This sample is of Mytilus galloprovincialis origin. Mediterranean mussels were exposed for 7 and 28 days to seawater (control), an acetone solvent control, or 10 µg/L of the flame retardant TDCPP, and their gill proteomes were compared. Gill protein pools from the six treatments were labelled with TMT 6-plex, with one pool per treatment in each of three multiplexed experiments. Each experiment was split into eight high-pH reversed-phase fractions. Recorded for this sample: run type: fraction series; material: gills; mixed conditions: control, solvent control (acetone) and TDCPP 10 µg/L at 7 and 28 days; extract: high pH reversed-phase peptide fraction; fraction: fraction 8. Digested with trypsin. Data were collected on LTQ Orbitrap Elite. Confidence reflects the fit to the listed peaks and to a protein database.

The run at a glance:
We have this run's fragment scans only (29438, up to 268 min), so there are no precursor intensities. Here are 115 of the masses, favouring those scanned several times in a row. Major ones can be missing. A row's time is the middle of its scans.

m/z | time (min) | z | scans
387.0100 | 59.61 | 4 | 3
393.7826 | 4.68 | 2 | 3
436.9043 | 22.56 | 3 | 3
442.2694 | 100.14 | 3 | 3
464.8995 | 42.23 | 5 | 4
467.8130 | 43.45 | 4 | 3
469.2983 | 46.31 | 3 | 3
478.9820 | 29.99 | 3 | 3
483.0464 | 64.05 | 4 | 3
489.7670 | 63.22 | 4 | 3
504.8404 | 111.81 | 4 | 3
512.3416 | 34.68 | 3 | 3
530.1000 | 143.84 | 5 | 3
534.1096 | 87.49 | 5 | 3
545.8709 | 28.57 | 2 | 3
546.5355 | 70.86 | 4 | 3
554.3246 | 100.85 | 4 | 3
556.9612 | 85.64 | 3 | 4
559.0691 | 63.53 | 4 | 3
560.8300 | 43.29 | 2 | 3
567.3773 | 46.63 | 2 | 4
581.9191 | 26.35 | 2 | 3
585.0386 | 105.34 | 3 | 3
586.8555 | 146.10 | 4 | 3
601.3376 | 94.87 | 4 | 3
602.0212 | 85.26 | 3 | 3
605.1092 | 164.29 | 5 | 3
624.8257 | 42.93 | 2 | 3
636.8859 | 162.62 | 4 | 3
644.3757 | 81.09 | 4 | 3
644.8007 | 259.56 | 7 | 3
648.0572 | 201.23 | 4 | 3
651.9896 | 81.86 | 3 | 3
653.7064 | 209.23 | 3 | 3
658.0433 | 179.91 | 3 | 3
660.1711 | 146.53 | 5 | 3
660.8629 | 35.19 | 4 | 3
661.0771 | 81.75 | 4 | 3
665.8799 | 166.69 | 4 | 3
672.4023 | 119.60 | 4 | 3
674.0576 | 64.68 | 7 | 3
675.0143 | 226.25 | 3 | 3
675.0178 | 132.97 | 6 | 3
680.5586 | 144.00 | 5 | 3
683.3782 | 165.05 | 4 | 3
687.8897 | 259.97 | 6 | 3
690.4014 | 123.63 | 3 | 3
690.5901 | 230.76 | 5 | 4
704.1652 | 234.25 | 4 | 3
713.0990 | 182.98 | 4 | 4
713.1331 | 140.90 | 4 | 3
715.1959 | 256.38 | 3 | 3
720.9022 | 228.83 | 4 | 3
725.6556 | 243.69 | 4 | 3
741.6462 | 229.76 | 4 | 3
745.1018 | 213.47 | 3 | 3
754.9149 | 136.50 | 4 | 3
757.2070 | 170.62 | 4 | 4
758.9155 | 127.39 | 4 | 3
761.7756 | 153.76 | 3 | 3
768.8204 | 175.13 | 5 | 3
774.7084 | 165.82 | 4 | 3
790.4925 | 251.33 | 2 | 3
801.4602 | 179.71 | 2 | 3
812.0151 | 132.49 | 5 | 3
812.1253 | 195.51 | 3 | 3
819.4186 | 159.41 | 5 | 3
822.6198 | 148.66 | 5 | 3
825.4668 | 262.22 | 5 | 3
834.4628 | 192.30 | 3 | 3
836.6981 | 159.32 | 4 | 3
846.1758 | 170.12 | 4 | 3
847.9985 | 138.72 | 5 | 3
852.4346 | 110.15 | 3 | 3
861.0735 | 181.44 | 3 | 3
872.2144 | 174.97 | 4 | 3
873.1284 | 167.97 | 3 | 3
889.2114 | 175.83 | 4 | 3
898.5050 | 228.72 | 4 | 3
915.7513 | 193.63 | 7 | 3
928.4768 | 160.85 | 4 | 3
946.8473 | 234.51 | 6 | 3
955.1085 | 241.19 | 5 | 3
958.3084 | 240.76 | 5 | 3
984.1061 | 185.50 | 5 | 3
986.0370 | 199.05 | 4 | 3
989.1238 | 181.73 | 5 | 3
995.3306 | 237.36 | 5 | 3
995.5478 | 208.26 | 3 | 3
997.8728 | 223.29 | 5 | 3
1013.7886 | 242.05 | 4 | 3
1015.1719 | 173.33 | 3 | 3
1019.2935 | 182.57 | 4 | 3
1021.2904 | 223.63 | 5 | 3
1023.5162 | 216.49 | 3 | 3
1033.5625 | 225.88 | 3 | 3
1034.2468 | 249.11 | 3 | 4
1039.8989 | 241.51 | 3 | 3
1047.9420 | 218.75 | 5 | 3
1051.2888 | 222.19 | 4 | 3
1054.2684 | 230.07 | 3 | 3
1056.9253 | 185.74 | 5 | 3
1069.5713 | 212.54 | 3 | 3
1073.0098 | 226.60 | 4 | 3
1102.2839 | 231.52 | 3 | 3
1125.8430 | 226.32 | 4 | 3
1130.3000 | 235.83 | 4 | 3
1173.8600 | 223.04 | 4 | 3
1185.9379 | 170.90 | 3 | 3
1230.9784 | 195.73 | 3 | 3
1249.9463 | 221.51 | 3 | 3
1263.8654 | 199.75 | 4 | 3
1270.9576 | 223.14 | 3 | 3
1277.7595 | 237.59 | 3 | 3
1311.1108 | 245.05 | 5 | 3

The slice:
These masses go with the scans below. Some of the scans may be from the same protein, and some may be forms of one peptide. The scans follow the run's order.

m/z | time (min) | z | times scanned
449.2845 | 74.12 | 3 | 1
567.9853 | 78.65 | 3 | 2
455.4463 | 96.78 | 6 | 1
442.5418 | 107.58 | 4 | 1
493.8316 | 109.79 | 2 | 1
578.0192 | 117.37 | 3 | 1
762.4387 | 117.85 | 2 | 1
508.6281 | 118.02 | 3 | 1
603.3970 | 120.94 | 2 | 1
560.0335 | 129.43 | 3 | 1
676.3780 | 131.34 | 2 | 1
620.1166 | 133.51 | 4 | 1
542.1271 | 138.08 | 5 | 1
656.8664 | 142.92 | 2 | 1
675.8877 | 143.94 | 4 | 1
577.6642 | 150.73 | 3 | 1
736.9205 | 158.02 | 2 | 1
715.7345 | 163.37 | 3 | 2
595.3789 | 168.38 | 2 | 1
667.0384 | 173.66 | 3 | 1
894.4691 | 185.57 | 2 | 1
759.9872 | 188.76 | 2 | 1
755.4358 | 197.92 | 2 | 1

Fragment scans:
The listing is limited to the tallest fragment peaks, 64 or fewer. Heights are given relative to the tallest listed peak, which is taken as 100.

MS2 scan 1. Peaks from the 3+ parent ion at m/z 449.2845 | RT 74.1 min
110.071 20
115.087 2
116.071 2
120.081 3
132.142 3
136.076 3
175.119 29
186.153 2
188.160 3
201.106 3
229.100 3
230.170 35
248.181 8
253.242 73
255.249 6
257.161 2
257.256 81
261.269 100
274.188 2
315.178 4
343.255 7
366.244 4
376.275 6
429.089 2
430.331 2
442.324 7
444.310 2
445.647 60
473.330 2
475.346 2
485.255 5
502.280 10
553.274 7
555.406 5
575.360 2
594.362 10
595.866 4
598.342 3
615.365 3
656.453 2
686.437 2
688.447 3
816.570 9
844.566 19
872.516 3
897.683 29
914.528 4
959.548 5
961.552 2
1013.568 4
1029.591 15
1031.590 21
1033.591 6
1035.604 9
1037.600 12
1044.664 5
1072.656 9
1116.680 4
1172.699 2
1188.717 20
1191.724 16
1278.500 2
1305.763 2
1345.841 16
Matches:
1. (+229.16)-SGK(+229.16)LPMVR (90%)
Matched peaks: 175.119 (y1+), 230.170 (cleaved tag), 257.161 (y2-NH3+), 274.188 (y2+), 366.244 (b3++), 485.255 (y4-NH3+), 502.280 (y4+), 598.342 (y5-NH3+), 615.365 (y5+), 816.570 (a4+), 844.566 (b4+), 1044.664 (a6+), 1072.656 (b6+), 1345.841 (p+)

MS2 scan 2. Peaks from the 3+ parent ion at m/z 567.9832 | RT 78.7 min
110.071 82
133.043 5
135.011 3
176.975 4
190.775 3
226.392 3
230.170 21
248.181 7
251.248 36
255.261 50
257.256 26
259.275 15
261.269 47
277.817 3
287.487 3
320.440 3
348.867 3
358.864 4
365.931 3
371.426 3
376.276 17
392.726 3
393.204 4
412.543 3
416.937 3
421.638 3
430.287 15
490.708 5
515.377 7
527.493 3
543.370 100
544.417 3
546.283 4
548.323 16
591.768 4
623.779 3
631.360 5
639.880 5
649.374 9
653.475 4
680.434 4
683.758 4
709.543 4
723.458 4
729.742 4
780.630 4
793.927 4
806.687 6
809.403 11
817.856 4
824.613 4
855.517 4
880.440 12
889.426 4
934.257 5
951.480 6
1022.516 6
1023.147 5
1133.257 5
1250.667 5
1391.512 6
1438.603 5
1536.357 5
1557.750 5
Matches:
1. (+229.16)-SLLHAAAC(+57.02)TGDK(+229.16) (99%)
Matched peaks: 110.071 (imm H), 133.043 (imm C(cam)), 230.170 (cleaved tag), 376.276 (y1+), 430.287 (b2+), 515.377 (a3+), 543.370 (b3+), 548.323 (y3+), 631.360 (y4-H2O+), 649.374 (y4+), 680.434 (b4+), 809.403 (y5+), 880.440 (y6+), 951.480 (y7+), 1022.516 (y8+)

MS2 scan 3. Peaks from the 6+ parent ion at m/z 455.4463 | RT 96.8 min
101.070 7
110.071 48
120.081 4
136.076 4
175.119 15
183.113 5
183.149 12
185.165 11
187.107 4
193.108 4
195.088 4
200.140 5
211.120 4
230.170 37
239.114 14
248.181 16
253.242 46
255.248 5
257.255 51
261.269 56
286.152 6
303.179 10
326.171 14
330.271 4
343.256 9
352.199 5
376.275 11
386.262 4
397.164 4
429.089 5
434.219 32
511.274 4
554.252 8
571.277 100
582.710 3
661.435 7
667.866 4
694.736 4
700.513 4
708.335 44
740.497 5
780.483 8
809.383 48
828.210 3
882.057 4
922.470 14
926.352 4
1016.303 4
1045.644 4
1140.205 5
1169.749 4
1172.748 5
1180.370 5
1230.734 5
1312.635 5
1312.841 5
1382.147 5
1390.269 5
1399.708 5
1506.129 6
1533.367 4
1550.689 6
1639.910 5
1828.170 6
Matches:
1. (+229.16)-IK(+229.16)PK(+229.16)PIDVQVITHHMQR (99%)
Matched peaks: 101.070 (imm Q), 110.071 (imm H), 175.119 (y1+), 211.120 (internal TH-CO), 230.170 (cleaved tag), 239.114 (internal TH), 286.152 (y2-NH3+), 303.179 (y2+), 326.171 (internal PID), 343.256 (b1+), 352.199 (internal ITH), 397.164 (internal HMQ), 434.219 (y3+), 511.274 (y8++), 554.252 (y4-NH3+), 571.277 (y4+), 700.513 (b2+), 708.335 (y5+), 740.497 (b7++), 780.483 (internal PK(+229.16)PID), 809.383 (y6+), 922.470 (y7+)

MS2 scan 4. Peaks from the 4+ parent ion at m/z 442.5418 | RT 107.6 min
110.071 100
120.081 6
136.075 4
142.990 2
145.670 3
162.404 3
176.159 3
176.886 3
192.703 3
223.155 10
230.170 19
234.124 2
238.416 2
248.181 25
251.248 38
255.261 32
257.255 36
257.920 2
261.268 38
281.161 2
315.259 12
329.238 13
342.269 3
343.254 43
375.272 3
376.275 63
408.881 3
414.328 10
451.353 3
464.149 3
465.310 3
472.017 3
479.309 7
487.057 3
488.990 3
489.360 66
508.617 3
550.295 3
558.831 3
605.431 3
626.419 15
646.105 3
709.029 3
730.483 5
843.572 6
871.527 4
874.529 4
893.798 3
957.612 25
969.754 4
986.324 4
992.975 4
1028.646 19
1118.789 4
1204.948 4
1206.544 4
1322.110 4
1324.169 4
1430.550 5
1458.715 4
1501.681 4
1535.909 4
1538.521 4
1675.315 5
Matches: no confident match

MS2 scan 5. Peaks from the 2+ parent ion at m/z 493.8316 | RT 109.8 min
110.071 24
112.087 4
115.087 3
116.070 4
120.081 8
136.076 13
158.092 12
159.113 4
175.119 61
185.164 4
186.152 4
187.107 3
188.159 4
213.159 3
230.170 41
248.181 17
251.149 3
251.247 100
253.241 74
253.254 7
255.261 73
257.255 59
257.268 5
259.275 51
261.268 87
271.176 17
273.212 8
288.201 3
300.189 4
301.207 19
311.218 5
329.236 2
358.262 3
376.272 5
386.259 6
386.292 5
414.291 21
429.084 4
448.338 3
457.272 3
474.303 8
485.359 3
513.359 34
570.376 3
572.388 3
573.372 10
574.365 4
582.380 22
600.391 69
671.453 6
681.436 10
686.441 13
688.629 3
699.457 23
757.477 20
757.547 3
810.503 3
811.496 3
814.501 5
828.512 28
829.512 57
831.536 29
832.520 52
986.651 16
Matches:
1. (+229.16)-ALVSVLR (98%)
Matched peaks: 112.087 (imm R-NH3), 158.092 (y1-NH3+), 175.119 (y1+), 230.170 (cleaved tag), 271.176 (y2-NH3+), 273.212 (a1+), 288.201 (y2+), 300.189 (internal LVS), 301.207 (b1+), 386.292 (a2+), 414.291 (b2+), 457.272 (y4-NH3+), 474.303 (y4+), 485.359 (a3+), 513.359 (b3+), 573.372 (y5+), 582.380 (b4-H2O+), 600.391 (b4+), 699.457 (b5+), 986.651 (p+)

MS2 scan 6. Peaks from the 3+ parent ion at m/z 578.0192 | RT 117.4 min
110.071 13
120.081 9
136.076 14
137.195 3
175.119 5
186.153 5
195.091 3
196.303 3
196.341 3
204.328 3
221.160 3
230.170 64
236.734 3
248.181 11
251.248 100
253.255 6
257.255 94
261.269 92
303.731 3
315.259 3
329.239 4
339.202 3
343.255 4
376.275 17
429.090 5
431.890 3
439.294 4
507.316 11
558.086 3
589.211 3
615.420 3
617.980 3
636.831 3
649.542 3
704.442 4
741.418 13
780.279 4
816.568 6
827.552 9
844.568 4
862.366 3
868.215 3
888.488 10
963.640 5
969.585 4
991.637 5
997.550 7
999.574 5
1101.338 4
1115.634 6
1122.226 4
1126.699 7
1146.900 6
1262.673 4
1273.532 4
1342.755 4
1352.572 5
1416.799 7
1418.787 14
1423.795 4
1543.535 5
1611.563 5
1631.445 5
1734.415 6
Matches:
1. (+229.16)-K(+229.16)GSIFYAMK(+229.16) (90%)
Matched peaks: 120.081 (imm F), 136.076 (imm Y), 230.170 (cleaved tag), 376.275 (y1+), 507.316 (y2+), 741.418 (y4+), 816.568 (a4+), 844.568 (b4+), 888.488 (y5+), 963.640 (a5+), 991.637 (b5+)

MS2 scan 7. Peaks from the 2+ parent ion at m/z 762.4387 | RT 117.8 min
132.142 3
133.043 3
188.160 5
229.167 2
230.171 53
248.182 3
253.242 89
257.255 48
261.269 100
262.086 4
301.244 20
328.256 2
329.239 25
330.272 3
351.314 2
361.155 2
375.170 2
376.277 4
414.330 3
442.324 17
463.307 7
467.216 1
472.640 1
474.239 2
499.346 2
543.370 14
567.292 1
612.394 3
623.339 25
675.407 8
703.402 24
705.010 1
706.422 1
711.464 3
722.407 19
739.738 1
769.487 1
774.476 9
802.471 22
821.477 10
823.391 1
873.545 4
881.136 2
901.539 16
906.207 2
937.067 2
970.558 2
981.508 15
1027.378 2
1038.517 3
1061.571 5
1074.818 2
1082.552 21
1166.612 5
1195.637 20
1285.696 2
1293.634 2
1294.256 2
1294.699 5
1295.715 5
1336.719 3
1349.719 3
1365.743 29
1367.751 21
Matches:
1. (+229.16)-VLTC(+57.02)VVC(+57.02)SK(+229.16) (99%)
Matched peaks: 133.043 (imm C(cam)), 230.171 (cleaved tag), 301.244 (a1+), 329.239 (b1+), 361.155 (internal TC(+57.02)V), 375.170 (internal LTC(+57.02)), 376.277 (y1+), 414.330 (a2+), 442.324 (b2+), 463.307 (y2+), 474.239 (internal LTC(+57.02)V), 543.370 (b3+), 623.339 (y3+), 675.407 (a4+), 703.402 (b4+), 722.407 (y4+), 774.476 (a5+), 802.471 (b5+), 821.477 (y5+), 873.545 (a6+), 901.539 (b6+), 981.508 (y6+), 1061.571 (b7+), 1082.552 (y7+), 1195.637 (y8+)

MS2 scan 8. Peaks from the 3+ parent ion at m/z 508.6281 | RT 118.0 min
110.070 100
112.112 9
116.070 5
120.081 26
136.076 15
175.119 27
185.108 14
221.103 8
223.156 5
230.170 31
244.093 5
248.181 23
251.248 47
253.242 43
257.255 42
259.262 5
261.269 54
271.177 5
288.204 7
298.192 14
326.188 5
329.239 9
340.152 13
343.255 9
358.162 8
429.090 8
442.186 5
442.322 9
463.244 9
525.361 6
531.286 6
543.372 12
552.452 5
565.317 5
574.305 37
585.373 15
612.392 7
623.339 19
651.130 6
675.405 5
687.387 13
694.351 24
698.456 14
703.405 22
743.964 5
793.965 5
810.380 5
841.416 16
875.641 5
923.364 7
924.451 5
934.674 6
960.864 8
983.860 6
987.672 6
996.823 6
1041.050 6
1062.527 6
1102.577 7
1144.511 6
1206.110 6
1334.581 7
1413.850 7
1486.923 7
The same neutral mass as scan 7, in a different charge state and at about the same time. Shared peaks include that scan's b1+, b2+, b3+, b4+ and y3+.
Matches:
1. (+229.16)-VLTC(+57.02)VVC(+57.02)SK(+229.16) (90%)
Matched peaks: 223.156 (y2-H2O++), 230.170 (cleaved tag), 329.239 (b1+), 442.322 (b2+), 525.361 (b3-H2O+), 543.372 (b3+), 623.339 (y3+), 675.405 (a4+), 703.405 (b4+)

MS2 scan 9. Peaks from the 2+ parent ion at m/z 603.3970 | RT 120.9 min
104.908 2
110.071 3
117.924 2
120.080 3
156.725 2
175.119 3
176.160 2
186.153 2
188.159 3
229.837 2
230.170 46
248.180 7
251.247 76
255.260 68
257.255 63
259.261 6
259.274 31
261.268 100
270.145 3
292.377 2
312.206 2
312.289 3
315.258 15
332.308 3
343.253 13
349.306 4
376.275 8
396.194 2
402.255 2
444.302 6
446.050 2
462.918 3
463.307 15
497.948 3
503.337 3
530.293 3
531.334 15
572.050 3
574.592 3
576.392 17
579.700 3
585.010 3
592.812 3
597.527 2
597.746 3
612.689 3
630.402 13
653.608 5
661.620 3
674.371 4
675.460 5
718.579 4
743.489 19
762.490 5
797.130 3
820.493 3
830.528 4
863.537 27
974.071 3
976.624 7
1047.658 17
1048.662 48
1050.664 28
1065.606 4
Matches:
1. (+229.16)-LTSVLSK(+229.16) (50%)
2. (+229.16)-LTSVISK(+229.16) (50%)
Matched peaks, taking the likeliest candidate: 230.170 (cleaved tag), 315.258 (a1+), 343.253 (b1+), 376.275 (y1+), 444.302 (b2+), 463.307 (y2+), 503.337 (a3+), 531.334 (b3+), 576.392 (y3+), 630.402 (b4+), 675.460 (y4+), 743.489 (b5+), 762.490 (y5+), 830.528 (b6+), 863.537 (y6+)

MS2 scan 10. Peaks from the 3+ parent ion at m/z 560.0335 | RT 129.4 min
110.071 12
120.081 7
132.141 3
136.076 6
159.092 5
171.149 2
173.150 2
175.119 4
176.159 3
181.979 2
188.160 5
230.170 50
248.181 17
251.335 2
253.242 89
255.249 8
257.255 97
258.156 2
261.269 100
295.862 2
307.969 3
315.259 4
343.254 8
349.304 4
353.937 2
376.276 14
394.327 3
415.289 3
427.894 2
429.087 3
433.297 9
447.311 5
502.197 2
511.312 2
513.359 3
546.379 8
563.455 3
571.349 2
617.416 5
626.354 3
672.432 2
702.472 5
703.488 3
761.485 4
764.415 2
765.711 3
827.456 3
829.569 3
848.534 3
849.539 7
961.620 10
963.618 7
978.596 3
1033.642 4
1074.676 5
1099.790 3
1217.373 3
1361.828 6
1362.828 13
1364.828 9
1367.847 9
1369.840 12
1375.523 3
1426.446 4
Matches:
1. (+229.16)-LK(+229.16)EFGVLGK(+229.16) (90%)
Matched peaks: 120.081 (imm F), 230.170 (cleaved tag), 315.259 (a1+), 343.254 (b1+), 376.276 (y1+), 415.289 (b3++), 433.297 (y2+), 546.379 (y3+), 702.472 (y5+), 829.569 (b3+), 849.539 (y6+), 978.596 (y7+), 1033.642 (b5+)

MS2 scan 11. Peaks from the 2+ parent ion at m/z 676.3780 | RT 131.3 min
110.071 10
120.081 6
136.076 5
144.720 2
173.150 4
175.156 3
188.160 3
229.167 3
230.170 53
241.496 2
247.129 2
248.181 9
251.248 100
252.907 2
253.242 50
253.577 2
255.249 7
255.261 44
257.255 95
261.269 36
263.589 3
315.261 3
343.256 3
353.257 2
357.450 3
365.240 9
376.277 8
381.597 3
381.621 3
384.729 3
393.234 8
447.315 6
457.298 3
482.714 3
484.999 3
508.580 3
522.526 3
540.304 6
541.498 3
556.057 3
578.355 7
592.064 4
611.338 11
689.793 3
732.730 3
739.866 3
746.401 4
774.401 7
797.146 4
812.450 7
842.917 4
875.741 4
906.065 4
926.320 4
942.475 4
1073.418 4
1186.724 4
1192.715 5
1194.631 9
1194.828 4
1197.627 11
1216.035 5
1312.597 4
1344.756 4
Matches:
1. (+229.16)-YFAYMAK(+229.16) (90%)
Matched peaks: 120.081 (imm F), 136.076 (imm Y), 230.170 (cleaved tag), 365.240 (a1+), 376.277 (y1+), 393.234 (b1+), 447.315 (y2+), 540.304 (b2+), 578.355 (y3+), 611.338 (b3+), 774.401 (b4+), 812.450 (y5+)

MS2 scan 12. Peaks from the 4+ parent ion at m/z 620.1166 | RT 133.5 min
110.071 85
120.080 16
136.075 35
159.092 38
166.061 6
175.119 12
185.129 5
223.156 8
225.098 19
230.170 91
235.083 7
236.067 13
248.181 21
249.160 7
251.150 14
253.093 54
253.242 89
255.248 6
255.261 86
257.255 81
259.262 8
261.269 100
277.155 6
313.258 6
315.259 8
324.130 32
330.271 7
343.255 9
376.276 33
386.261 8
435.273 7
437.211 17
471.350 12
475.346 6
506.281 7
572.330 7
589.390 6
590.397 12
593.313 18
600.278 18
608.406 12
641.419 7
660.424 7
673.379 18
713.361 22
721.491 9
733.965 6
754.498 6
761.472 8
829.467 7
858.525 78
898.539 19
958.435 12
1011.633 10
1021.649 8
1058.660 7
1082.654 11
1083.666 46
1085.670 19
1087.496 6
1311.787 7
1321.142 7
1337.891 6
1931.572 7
Matches:
1. DHALYLWIHLK(+229.16)PTANVK(+229.16) (99%)
Matched peaks: 110.071 (imm H), 136.075 (imm Y), 159.092 (imm W), 225.098 (a2+), 230.170 (cleaved tag), 235.083 (b2-H2O+), 253.093 (b2+), 324.130 (b3+), 376.276 (y1+), 437.211 (b4+), 475.346 (y2+), 589.390 (y3+), 600.278 (b5+), 608.406 (internal HLK(+229.16)), 660.424 (y4+), 713.361 (b6+), 721.491 (internal IHLK(+229.16)), 761.472 (y5+), 858.525 (y6+)

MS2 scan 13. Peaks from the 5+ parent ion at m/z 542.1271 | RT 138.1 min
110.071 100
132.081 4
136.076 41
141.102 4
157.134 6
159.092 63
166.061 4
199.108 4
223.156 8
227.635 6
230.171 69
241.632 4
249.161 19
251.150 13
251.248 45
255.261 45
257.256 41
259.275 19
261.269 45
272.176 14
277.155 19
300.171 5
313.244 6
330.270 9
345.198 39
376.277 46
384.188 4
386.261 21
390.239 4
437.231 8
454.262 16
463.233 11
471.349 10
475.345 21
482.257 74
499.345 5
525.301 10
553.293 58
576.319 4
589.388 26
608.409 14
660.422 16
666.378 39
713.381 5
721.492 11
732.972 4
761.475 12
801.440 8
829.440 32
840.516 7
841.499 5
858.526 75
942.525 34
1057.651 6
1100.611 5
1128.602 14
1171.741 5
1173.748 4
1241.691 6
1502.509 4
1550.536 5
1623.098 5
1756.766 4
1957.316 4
Against scan 12, this peptide measures about 229.16 Da heavier. Shared peaks include that scan's y1+, y2+, y3+, y4+, y5+ and y6+. Moved by the same mass: that scan's b2+ to 482.257, b3+ to 553.293, b4+ to 666.378, b5+ to 829.440, b6+ to 942.525.
Matches:
1. (+229.16)-DHALYLWIHLK(+229.16)PTANVK(+229.16) (99%)
Matched peaks: 110.071 (imm H), 136.076 (imm Y), 159.092 (imm W), 199.108 (internal PT), 223.156 (internal IH-CO), 230.171 (cleaved tag), 241.632 (b2++), 249.161 (internal LY-CO), 251.150 (internal IH), 272.176 (internal LW-CO), 277.155 (internal LY), 300.171 (internal LW), 345.198 (b1+), 376.277 (y1+), 384.188 (internal PTAN), 390.239 (internal LYL), 437.231 (internal WIH), 454.262 (a2+), 463.233 (internal YLW), 471.349 (internal LK(+229.16)), 475.345 (y2+), 482.257 (b2+), 525.301 (a3+), 553.293 (b3+), 576.319 (internal LYLW), 589.388 (y3+), 608.409 (internal HLK(+229.16)), 660.422 (y4+), 666.378 (b4+), 721.492 (internal IHLK(+229.16)), 761.475 (y5+), 829.440 (b5+), 840.516 (y6-H2O+), 841.499 (y6-NH3+), 858.526 (y6+), 942.525 (b6+), 1100.611 (a7+), 1128.602 (b7+), 1241.691 (b8+)

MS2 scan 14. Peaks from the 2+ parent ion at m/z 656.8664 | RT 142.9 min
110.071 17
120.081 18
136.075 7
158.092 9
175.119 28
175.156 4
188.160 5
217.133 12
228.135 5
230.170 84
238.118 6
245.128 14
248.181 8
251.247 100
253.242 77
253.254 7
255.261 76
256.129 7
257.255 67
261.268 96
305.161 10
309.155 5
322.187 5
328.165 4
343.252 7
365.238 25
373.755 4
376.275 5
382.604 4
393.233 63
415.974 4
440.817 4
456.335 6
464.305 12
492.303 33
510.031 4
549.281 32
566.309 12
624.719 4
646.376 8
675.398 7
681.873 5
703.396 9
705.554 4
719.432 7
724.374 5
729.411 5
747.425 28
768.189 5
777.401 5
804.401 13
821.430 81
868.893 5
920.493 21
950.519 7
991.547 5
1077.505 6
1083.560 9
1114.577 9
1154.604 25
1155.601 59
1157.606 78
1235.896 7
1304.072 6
Matches:
1. (+229.16)-YVPGTPFFR (99%)
Matched peaks: 120.081 (imm F), 136.075 (imm Y), 158.092 (y1-NH3+), 175.119 (y1+), 230.170 (cleaved tag), 238.118 (internal PGT-H2O), 256.129 (internal PGT), 305.161 (y2-NH3+), 322.187 (y2+), 365.238 (a1+), 393.233 (b1+), 464.305 (a2+), 492.303 (b2+), 549.281 (y4-NH3+), 566.309 (y4+), 646.376 (b4+), 719.432 (a5+), 724.374 (y6+), 729.411 (b5-H2O+), 747.425 (b5+), 804.401 (y7-NH3+), 821.430 (y7+), 920.493 (y8+), 991.547 (b7+)

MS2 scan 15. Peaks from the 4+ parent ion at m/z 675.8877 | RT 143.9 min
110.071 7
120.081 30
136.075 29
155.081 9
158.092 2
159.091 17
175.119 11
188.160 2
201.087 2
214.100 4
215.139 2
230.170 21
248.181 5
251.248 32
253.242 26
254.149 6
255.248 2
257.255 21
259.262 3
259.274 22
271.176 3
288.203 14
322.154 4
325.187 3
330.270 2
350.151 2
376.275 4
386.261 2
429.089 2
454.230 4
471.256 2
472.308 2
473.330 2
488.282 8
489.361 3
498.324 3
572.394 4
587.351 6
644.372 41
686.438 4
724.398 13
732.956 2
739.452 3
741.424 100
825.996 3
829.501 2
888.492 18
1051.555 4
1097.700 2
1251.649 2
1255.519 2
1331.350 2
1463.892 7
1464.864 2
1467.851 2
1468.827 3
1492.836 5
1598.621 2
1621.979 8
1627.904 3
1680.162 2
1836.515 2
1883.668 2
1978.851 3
Matches:
1. LTK(+229.16)NVK(+229.16)GTYWYFPGVAELR (99%)
Matched peaks: 120.081 (imm F), 136.075 (imm Y), 155.081 (internal PG), 158.092 (y1-NH3+), 159.091 (imm W), 175.119 (y1+), 201.087 (internal AE), 215.139 (b2+), 230.170 (cleaved tag), 254.149 (internal PGV), 271.176 (y2-NH3+), 288.203 (y2+), 322.154 (internal YW-CO), 325.187 (internal PGVA), 350.151 (internal YW), 454.230 (internal PGVAE), 471.256 (y4-NH3+), 472.308 (internal K(+229.16)N), 488.282 (y4+), 572.394 (b3+), 587.351 (y5+), 644.372 (y6+), 686.438 (b4+), 724.398 (y7-NH3+), 741.424 (y7+), 888.492 (y8+), 1051.555 (y9+), 1463.892 (b9+)

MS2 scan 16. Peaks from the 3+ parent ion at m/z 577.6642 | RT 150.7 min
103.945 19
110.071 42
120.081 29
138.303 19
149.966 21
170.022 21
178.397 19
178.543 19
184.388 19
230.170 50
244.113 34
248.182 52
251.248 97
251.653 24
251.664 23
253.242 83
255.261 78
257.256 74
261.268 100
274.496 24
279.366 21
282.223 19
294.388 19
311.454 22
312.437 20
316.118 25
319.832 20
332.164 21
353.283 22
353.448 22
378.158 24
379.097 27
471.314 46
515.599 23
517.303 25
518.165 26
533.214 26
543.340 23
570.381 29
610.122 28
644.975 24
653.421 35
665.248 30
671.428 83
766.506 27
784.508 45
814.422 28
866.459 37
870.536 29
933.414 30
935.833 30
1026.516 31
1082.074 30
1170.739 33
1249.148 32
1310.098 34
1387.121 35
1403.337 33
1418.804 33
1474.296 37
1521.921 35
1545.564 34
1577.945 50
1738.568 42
Matches:
1. (+229.16)-QIVTLVQGLGTGC(+57.02)R (90%)
Matched peaks: 230.170 (cleaved tag), 332.164 (y6++), 471.314 (b2+), 533.214 (y5-NH3+), 570.381 (b3+), 653.421 (b4-H2O+), 671.428 (b4+), 766.506 (b5-H2O+), 784.508 (b5+)

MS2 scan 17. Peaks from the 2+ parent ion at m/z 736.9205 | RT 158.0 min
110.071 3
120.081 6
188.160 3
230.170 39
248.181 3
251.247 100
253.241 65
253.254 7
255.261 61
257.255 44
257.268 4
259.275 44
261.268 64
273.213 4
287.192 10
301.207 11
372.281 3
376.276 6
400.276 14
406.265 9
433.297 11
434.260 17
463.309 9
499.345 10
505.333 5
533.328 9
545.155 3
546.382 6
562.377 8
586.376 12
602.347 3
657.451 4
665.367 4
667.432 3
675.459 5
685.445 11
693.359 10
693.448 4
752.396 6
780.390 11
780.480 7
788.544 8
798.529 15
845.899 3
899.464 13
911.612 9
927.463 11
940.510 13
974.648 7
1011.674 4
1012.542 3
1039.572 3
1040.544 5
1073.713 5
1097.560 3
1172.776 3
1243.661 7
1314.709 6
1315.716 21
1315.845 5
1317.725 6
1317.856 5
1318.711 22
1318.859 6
Matches:
1. (+229.16)-GFVC(+57.02)SFLGK(+229.16) (99%)
Matched peaks: 120.081 (imm F), 230.170 (cleaved tag), 287.192 (b1+), 376.276 (y1+), 406.265 (a2+), 433.297 (y2+), 434.260 (b2+), 505.333 (a3+), 533.328 (b3+), 546.382 (y3+), 665.367 (a4+), 693.359 (b4+), 693.448 (y4+), 752.396 (a5+), 780.390 (b5+), 780.480 (y5+), 899.464 (a6+), 927.463 (b6+), 940.510 (y6+), 1012.542 (a7+), 1039.572 (y7+), 1040.544 (b7+), 1097.560 (b8+)

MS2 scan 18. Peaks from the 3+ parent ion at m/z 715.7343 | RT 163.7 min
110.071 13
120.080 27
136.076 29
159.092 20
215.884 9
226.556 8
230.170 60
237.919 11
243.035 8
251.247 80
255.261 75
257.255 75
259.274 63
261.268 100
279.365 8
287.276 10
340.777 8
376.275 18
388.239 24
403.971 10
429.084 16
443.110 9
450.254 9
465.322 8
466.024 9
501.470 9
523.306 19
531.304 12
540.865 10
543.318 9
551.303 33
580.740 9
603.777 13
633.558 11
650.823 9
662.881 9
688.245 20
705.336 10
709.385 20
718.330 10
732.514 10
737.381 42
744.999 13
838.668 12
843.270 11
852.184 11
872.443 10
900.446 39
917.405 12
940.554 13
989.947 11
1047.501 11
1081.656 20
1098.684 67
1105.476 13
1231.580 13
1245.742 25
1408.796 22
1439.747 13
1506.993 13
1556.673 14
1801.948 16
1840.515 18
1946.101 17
Matches:
1. (+229.16)-GTYWYFPGVAELRK(+229.16) (90%)
Matched peaks: 120.080 (imm F), 136.076 (imm Y), 159.092 (imm W), 230.170 (cleaved tag), 376.275 (y1+), 388.239 (b2+), 523.306 (a3+), 551.303 (b3+), 709.385 (a4+), 737.381 (b4+), 872.443 (a5+), 900.446 (b5+), 1047.501 (b6+), 1081.656 (y8-NH3+), 1098.684 (y8+), 1245.742 (y9+), 1408.796 (y10+)

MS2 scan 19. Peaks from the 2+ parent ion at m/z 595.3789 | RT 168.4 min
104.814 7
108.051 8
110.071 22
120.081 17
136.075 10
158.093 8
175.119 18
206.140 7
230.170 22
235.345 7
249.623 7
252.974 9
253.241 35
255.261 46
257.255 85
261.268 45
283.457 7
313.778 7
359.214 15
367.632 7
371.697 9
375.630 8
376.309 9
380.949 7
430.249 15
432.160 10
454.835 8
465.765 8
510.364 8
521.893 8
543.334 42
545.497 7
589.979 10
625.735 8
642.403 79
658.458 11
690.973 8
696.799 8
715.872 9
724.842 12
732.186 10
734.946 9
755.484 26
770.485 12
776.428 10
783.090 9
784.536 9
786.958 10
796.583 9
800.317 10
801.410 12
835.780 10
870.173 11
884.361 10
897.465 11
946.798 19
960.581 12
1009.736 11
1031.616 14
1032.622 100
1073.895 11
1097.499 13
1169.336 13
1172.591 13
Matches:
1. (+229.16)-EALVILFR (99%)
Matched peaks: 120.081 (imm F), 158.093 (y1-NH3+), 175.119 (y1+), 230.170 (cleaved tag), 359.214 (b1+), 430.249 (b2+), 543.334 (b3+), 642.403 (b4+), 755.484 (b5+)

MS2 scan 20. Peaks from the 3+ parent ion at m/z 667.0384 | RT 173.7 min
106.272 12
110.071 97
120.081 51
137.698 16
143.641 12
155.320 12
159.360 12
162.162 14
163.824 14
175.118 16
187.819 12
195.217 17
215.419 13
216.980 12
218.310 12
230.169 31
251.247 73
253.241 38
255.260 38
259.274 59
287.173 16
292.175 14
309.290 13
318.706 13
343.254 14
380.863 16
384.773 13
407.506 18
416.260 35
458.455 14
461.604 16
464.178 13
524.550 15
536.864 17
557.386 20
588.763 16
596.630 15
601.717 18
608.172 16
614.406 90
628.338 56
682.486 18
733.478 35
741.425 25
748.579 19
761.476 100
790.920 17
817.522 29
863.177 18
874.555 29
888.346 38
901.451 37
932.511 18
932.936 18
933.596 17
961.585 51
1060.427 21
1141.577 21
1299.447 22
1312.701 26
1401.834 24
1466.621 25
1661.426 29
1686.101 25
Matches:
1. (+229.16)-LTLGFLSHC(+57.02)LPDLQR (99%)
Matched peaks: 110.071 (imm H), 120.081 (imm F), 175.118 (y1+), 230.169 (cleaved tag), 343.254 (b1+), 416.260 (y3+), 557.386 (b3+), 614.406 (b4+), 628.338 (y5+), 733.478 (a5+), 741.425 (y6+), 761.476 (b5+), 874.555 (b6+), 901.451 (y7+), 933.596 (a7+), 961.585 (b7+)

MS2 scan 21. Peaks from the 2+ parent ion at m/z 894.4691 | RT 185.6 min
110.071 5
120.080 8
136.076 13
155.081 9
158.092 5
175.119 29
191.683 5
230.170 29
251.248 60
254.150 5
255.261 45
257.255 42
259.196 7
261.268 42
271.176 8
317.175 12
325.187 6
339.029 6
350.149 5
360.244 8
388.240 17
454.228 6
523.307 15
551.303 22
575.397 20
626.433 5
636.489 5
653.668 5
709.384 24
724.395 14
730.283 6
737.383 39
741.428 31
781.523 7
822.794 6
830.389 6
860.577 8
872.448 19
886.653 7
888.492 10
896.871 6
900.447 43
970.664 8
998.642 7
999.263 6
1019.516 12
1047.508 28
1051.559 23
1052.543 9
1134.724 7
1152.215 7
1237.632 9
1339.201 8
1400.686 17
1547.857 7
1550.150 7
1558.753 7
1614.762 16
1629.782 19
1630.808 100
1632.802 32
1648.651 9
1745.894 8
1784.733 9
Relative to scan 18, the neutral mass is about 357.26 Da lighter. Recurring here: that scan's b2+, b3+, b4+, b5+ and b6+. Moved by the same mass: scan 18's y8+ to 741.428 (y7+ here), y9+ to 888.492 (y8+ here), y10+ to 1051.559 (y9+ here).
Matches:
1. (+229.16)-GTYWYFPGVAELR (99%)
Matched peaks: 120.080 (imm F), 136.076 (imm Y), 158.092 (y1-NH3+), 175.119 (y1+), 230.170 (cleaved tag), 254.150 (internal PGV), 259.196 (a1+), 271.176 (y2-NH3+), 325.187 (internal PGVA), 360.244 (a2+), 388.240 (b2+), 454.228 (internal PGVAE), 523.307 (a3+), 551.303 (b3+), 709.384 (a4+), 724.395 (y7-NH3+), 737.383 (b4+), 741.428 (y7+), 872.448 (a5+), 888.492 (y8+), 900.447 (b5+), 1019.516 (a6+), 1047.508 (b6+), 1051.559 (y9+), 1237.632 (y10+), 1400.686 (y11+)

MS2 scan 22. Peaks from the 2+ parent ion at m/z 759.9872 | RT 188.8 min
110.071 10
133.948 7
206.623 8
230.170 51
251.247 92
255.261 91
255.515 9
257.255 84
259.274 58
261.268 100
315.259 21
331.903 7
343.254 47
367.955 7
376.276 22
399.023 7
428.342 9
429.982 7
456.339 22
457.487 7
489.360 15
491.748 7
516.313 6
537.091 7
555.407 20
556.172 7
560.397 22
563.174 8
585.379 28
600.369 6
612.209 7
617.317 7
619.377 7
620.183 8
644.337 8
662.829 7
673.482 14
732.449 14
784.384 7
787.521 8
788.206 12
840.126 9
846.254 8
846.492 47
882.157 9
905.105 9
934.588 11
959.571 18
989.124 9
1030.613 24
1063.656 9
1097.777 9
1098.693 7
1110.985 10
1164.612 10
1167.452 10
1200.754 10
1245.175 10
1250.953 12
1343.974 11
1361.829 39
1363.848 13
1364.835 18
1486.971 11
Matches:
1. (+229.16)-LLEFNLALK(+229.16) (99%)
Matched peaks: 230.170 (cleaved tag), 315.259 (a1+), 343.254 (b1+), 376.276 (y1+), 428.342 (a2+), 456.339 (b2+), 489.360 (y2+), 560.397 (y3+), 585.379 (b3+), 673.482 (y4+), 732.449 (b4+), 787.521 (y5+), 846.492 (b5+), 934.588 (y6+), 959.571 (b6+), 1030.613 (b7+)

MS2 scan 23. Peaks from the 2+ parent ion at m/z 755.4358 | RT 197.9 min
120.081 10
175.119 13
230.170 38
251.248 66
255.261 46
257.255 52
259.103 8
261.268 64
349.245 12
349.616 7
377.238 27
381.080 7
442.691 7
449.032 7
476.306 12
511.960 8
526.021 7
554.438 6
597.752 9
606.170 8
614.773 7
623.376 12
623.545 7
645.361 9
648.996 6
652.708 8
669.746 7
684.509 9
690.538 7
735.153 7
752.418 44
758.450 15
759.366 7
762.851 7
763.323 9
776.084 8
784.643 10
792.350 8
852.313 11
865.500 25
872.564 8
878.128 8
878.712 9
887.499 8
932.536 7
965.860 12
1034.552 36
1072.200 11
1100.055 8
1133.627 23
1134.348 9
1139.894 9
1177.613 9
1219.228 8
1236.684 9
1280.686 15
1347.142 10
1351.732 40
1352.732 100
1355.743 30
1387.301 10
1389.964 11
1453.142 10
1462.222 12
Matches:
1. (+229.16)-FVFEILSGNVR (99%)
Matched peaks: 120.081 (imm F), 175.119 (y1+), 230.170 (cleaved tag), 259.103 (internal SGN), 349.245 (a1+), 377.238 (b1+), 476.306 (b2+), 623.376 (b3+), 645.361 (y6+), 752.418 (b4+), 758.450 (y7+), 865.500 (b5+), 887.499 (y8+), 1034.552 (y9+), 1133.627 (y10+), 1236.684 (b9+)

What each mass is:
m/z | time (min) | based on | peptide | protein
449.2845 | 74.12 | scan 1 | (+229.16)-SGK(+229.16)LPMVR | Calpain, invertebrate (A0A8B6BV54)
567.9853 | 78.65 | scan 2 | (+229.16)-SLLHAAAC(+57.02)TGDK(+229.16) | Novel STAND NTPase 3 domain-containing protein (A0A8B6DXU5)
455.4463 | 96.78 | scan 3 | (+229.16)-IK(+229.16)PK(+229.16)PIDVQVITHHMQR | Actin-related protein 3 (A0A8B6HDJ4)
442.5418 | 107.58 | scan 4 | no label | -
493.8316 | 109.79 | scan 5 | (+229.16)-ALVSVLR | Dynein heavy chain, axonemal (A0A8B6G7V9)
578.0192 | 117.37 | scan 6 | (+229.16)-K(+229.16)GSIFYAMK(+229.16) | Stress-induced-phosphoprotein 1 (A0A8B6HJH3)
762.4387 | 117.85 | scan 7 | (+229.16)-VLTC(+57.02)VVC(+57.02)SK(+229.16) | Short-chain collagen C4-like (A0A8B6DAM8)
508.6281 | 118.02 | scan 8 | (+229.16)-VLTC(+57.02)VVC(+57.02)SK(+229.16) | Short-chain collagen C4-like (A0A8B6DAM8)
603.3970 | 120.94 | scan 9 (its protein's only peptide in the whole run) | (+229.16)-LTSVLSK(+229.16) (I or L uncertain) | PH domain-containing protein (A0A8B6HDH7) (rests on one peptide)
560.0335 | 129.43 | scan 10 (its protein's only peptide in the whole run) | (+229.16)-LK(+229.16)EFGVLGK(+229.16) | Receptor-type tyrosine-protein phosphatase N (A0A8B6CB66) (rests on one peptide)
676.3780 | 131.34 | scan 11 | (+229.16)-YFAYMAK(+229.16) | Prostaglandin-H2 D-isomerase / glutathione transferase (A0A8B6DUI6)
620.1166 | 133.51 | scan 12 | DHALYLWIHLK(+229.16)PTANVK(+229.16) | Dyp-type peroxidase C-terminal domain-containing protein (A0A8B6GYJ9)
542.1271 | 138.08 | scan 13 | (+229.16)-DHALYLWIHLK(+229.16)PTANVK(+229.16) | Dyp-type peroxidase C-terminal domain-containing protein (A0A8B6GYJ9)
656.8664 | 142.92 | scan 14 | (+229.16)-YVPGTPFFR | Dynein heavy chain, axonemal (A0A8B6G7V9)
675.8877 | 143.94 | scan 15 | LTK(+229.16)NVK(+229.16)GTYWYFPGVAELR | Dyp-type peroxidase C-terminal domain-containing protein (A0A8B6GYJ9)
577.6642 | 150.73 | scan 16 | (+229.16)-QIVTLVQGLGTGC(+57.02)R | Novel STAND NTPase 3 domain-containing protein (A0A8B6DXU5)
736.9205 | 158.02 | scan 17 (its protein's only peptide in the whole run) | (+229.16)-GFVC(+57.02)SFLGK(+229.16) | Apolipoprotein (A0A3L5TUH3) (rests on one peptide)
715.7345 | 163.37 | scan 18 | (+229.16)-GTYWYFPGVAELRK(+229.16) | Dyp-type peroxidase C-terminal domain-containing protein (A0A8B6GYJ9)
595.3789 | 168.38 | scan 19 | (+229.16)-EALVILFR | Amine oxidase (A0A8B6DLG4)
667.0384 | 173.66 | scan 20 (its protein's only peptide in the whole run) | (+229.16)-LTLGFLSHC(+57.02)LPDLQR | Uncharacterized protein (A0A8B6BP51) (rests on one peptide)
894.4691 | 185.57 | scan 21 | (+229.16)-GTYWYFPGVAELR | Dyp-type peroxidase C-terminal domain-containing protein (A0A8B6GYJ9)
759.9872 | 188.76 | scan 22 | (+229.16)-LLEFNLALK(+229.16) | Stress-induced-phosphoprotein 1 (A0A8B6HJH3)
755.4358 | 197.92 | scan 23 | (+229.16)-FVFEILSGNVR | Novel STAND NTPase 3 domain-containing protein (A0A8B6DXU5)

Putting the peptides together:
- Scans 2, 16 and 23: 3 peptides of Novel STAND NTPase 3 domain-containing protein (MGAL_10B011578, A0A8B6DXU5). These scans cover residues 526-536 and 770-795 of its 962 residues.
- Scans 5 and 14: 2 peptides of Dynein heavy chain, axonemal (MGAL_10B088269, A0A8B6G7V9). These scans cover residues 654-660 and 1055-1063 of its 1805 residues.
- Scans 6 and 22: 2 peptides of Stress-induced-phosphoprotein 1 (MGAL_10B006565, A0A8B6HJH3). These scans cover residues 424-432 and 451-459 of its 557 residues.
- Scans 12, 13, 15, 18 and 21: 4 peptides of Dyp-type peroxidase C-terminal domain-containing protein (MGAL_10B038734, A0A8B6GYJ9). These scans cover residues 92-108 and 364-383 of its 385 residues.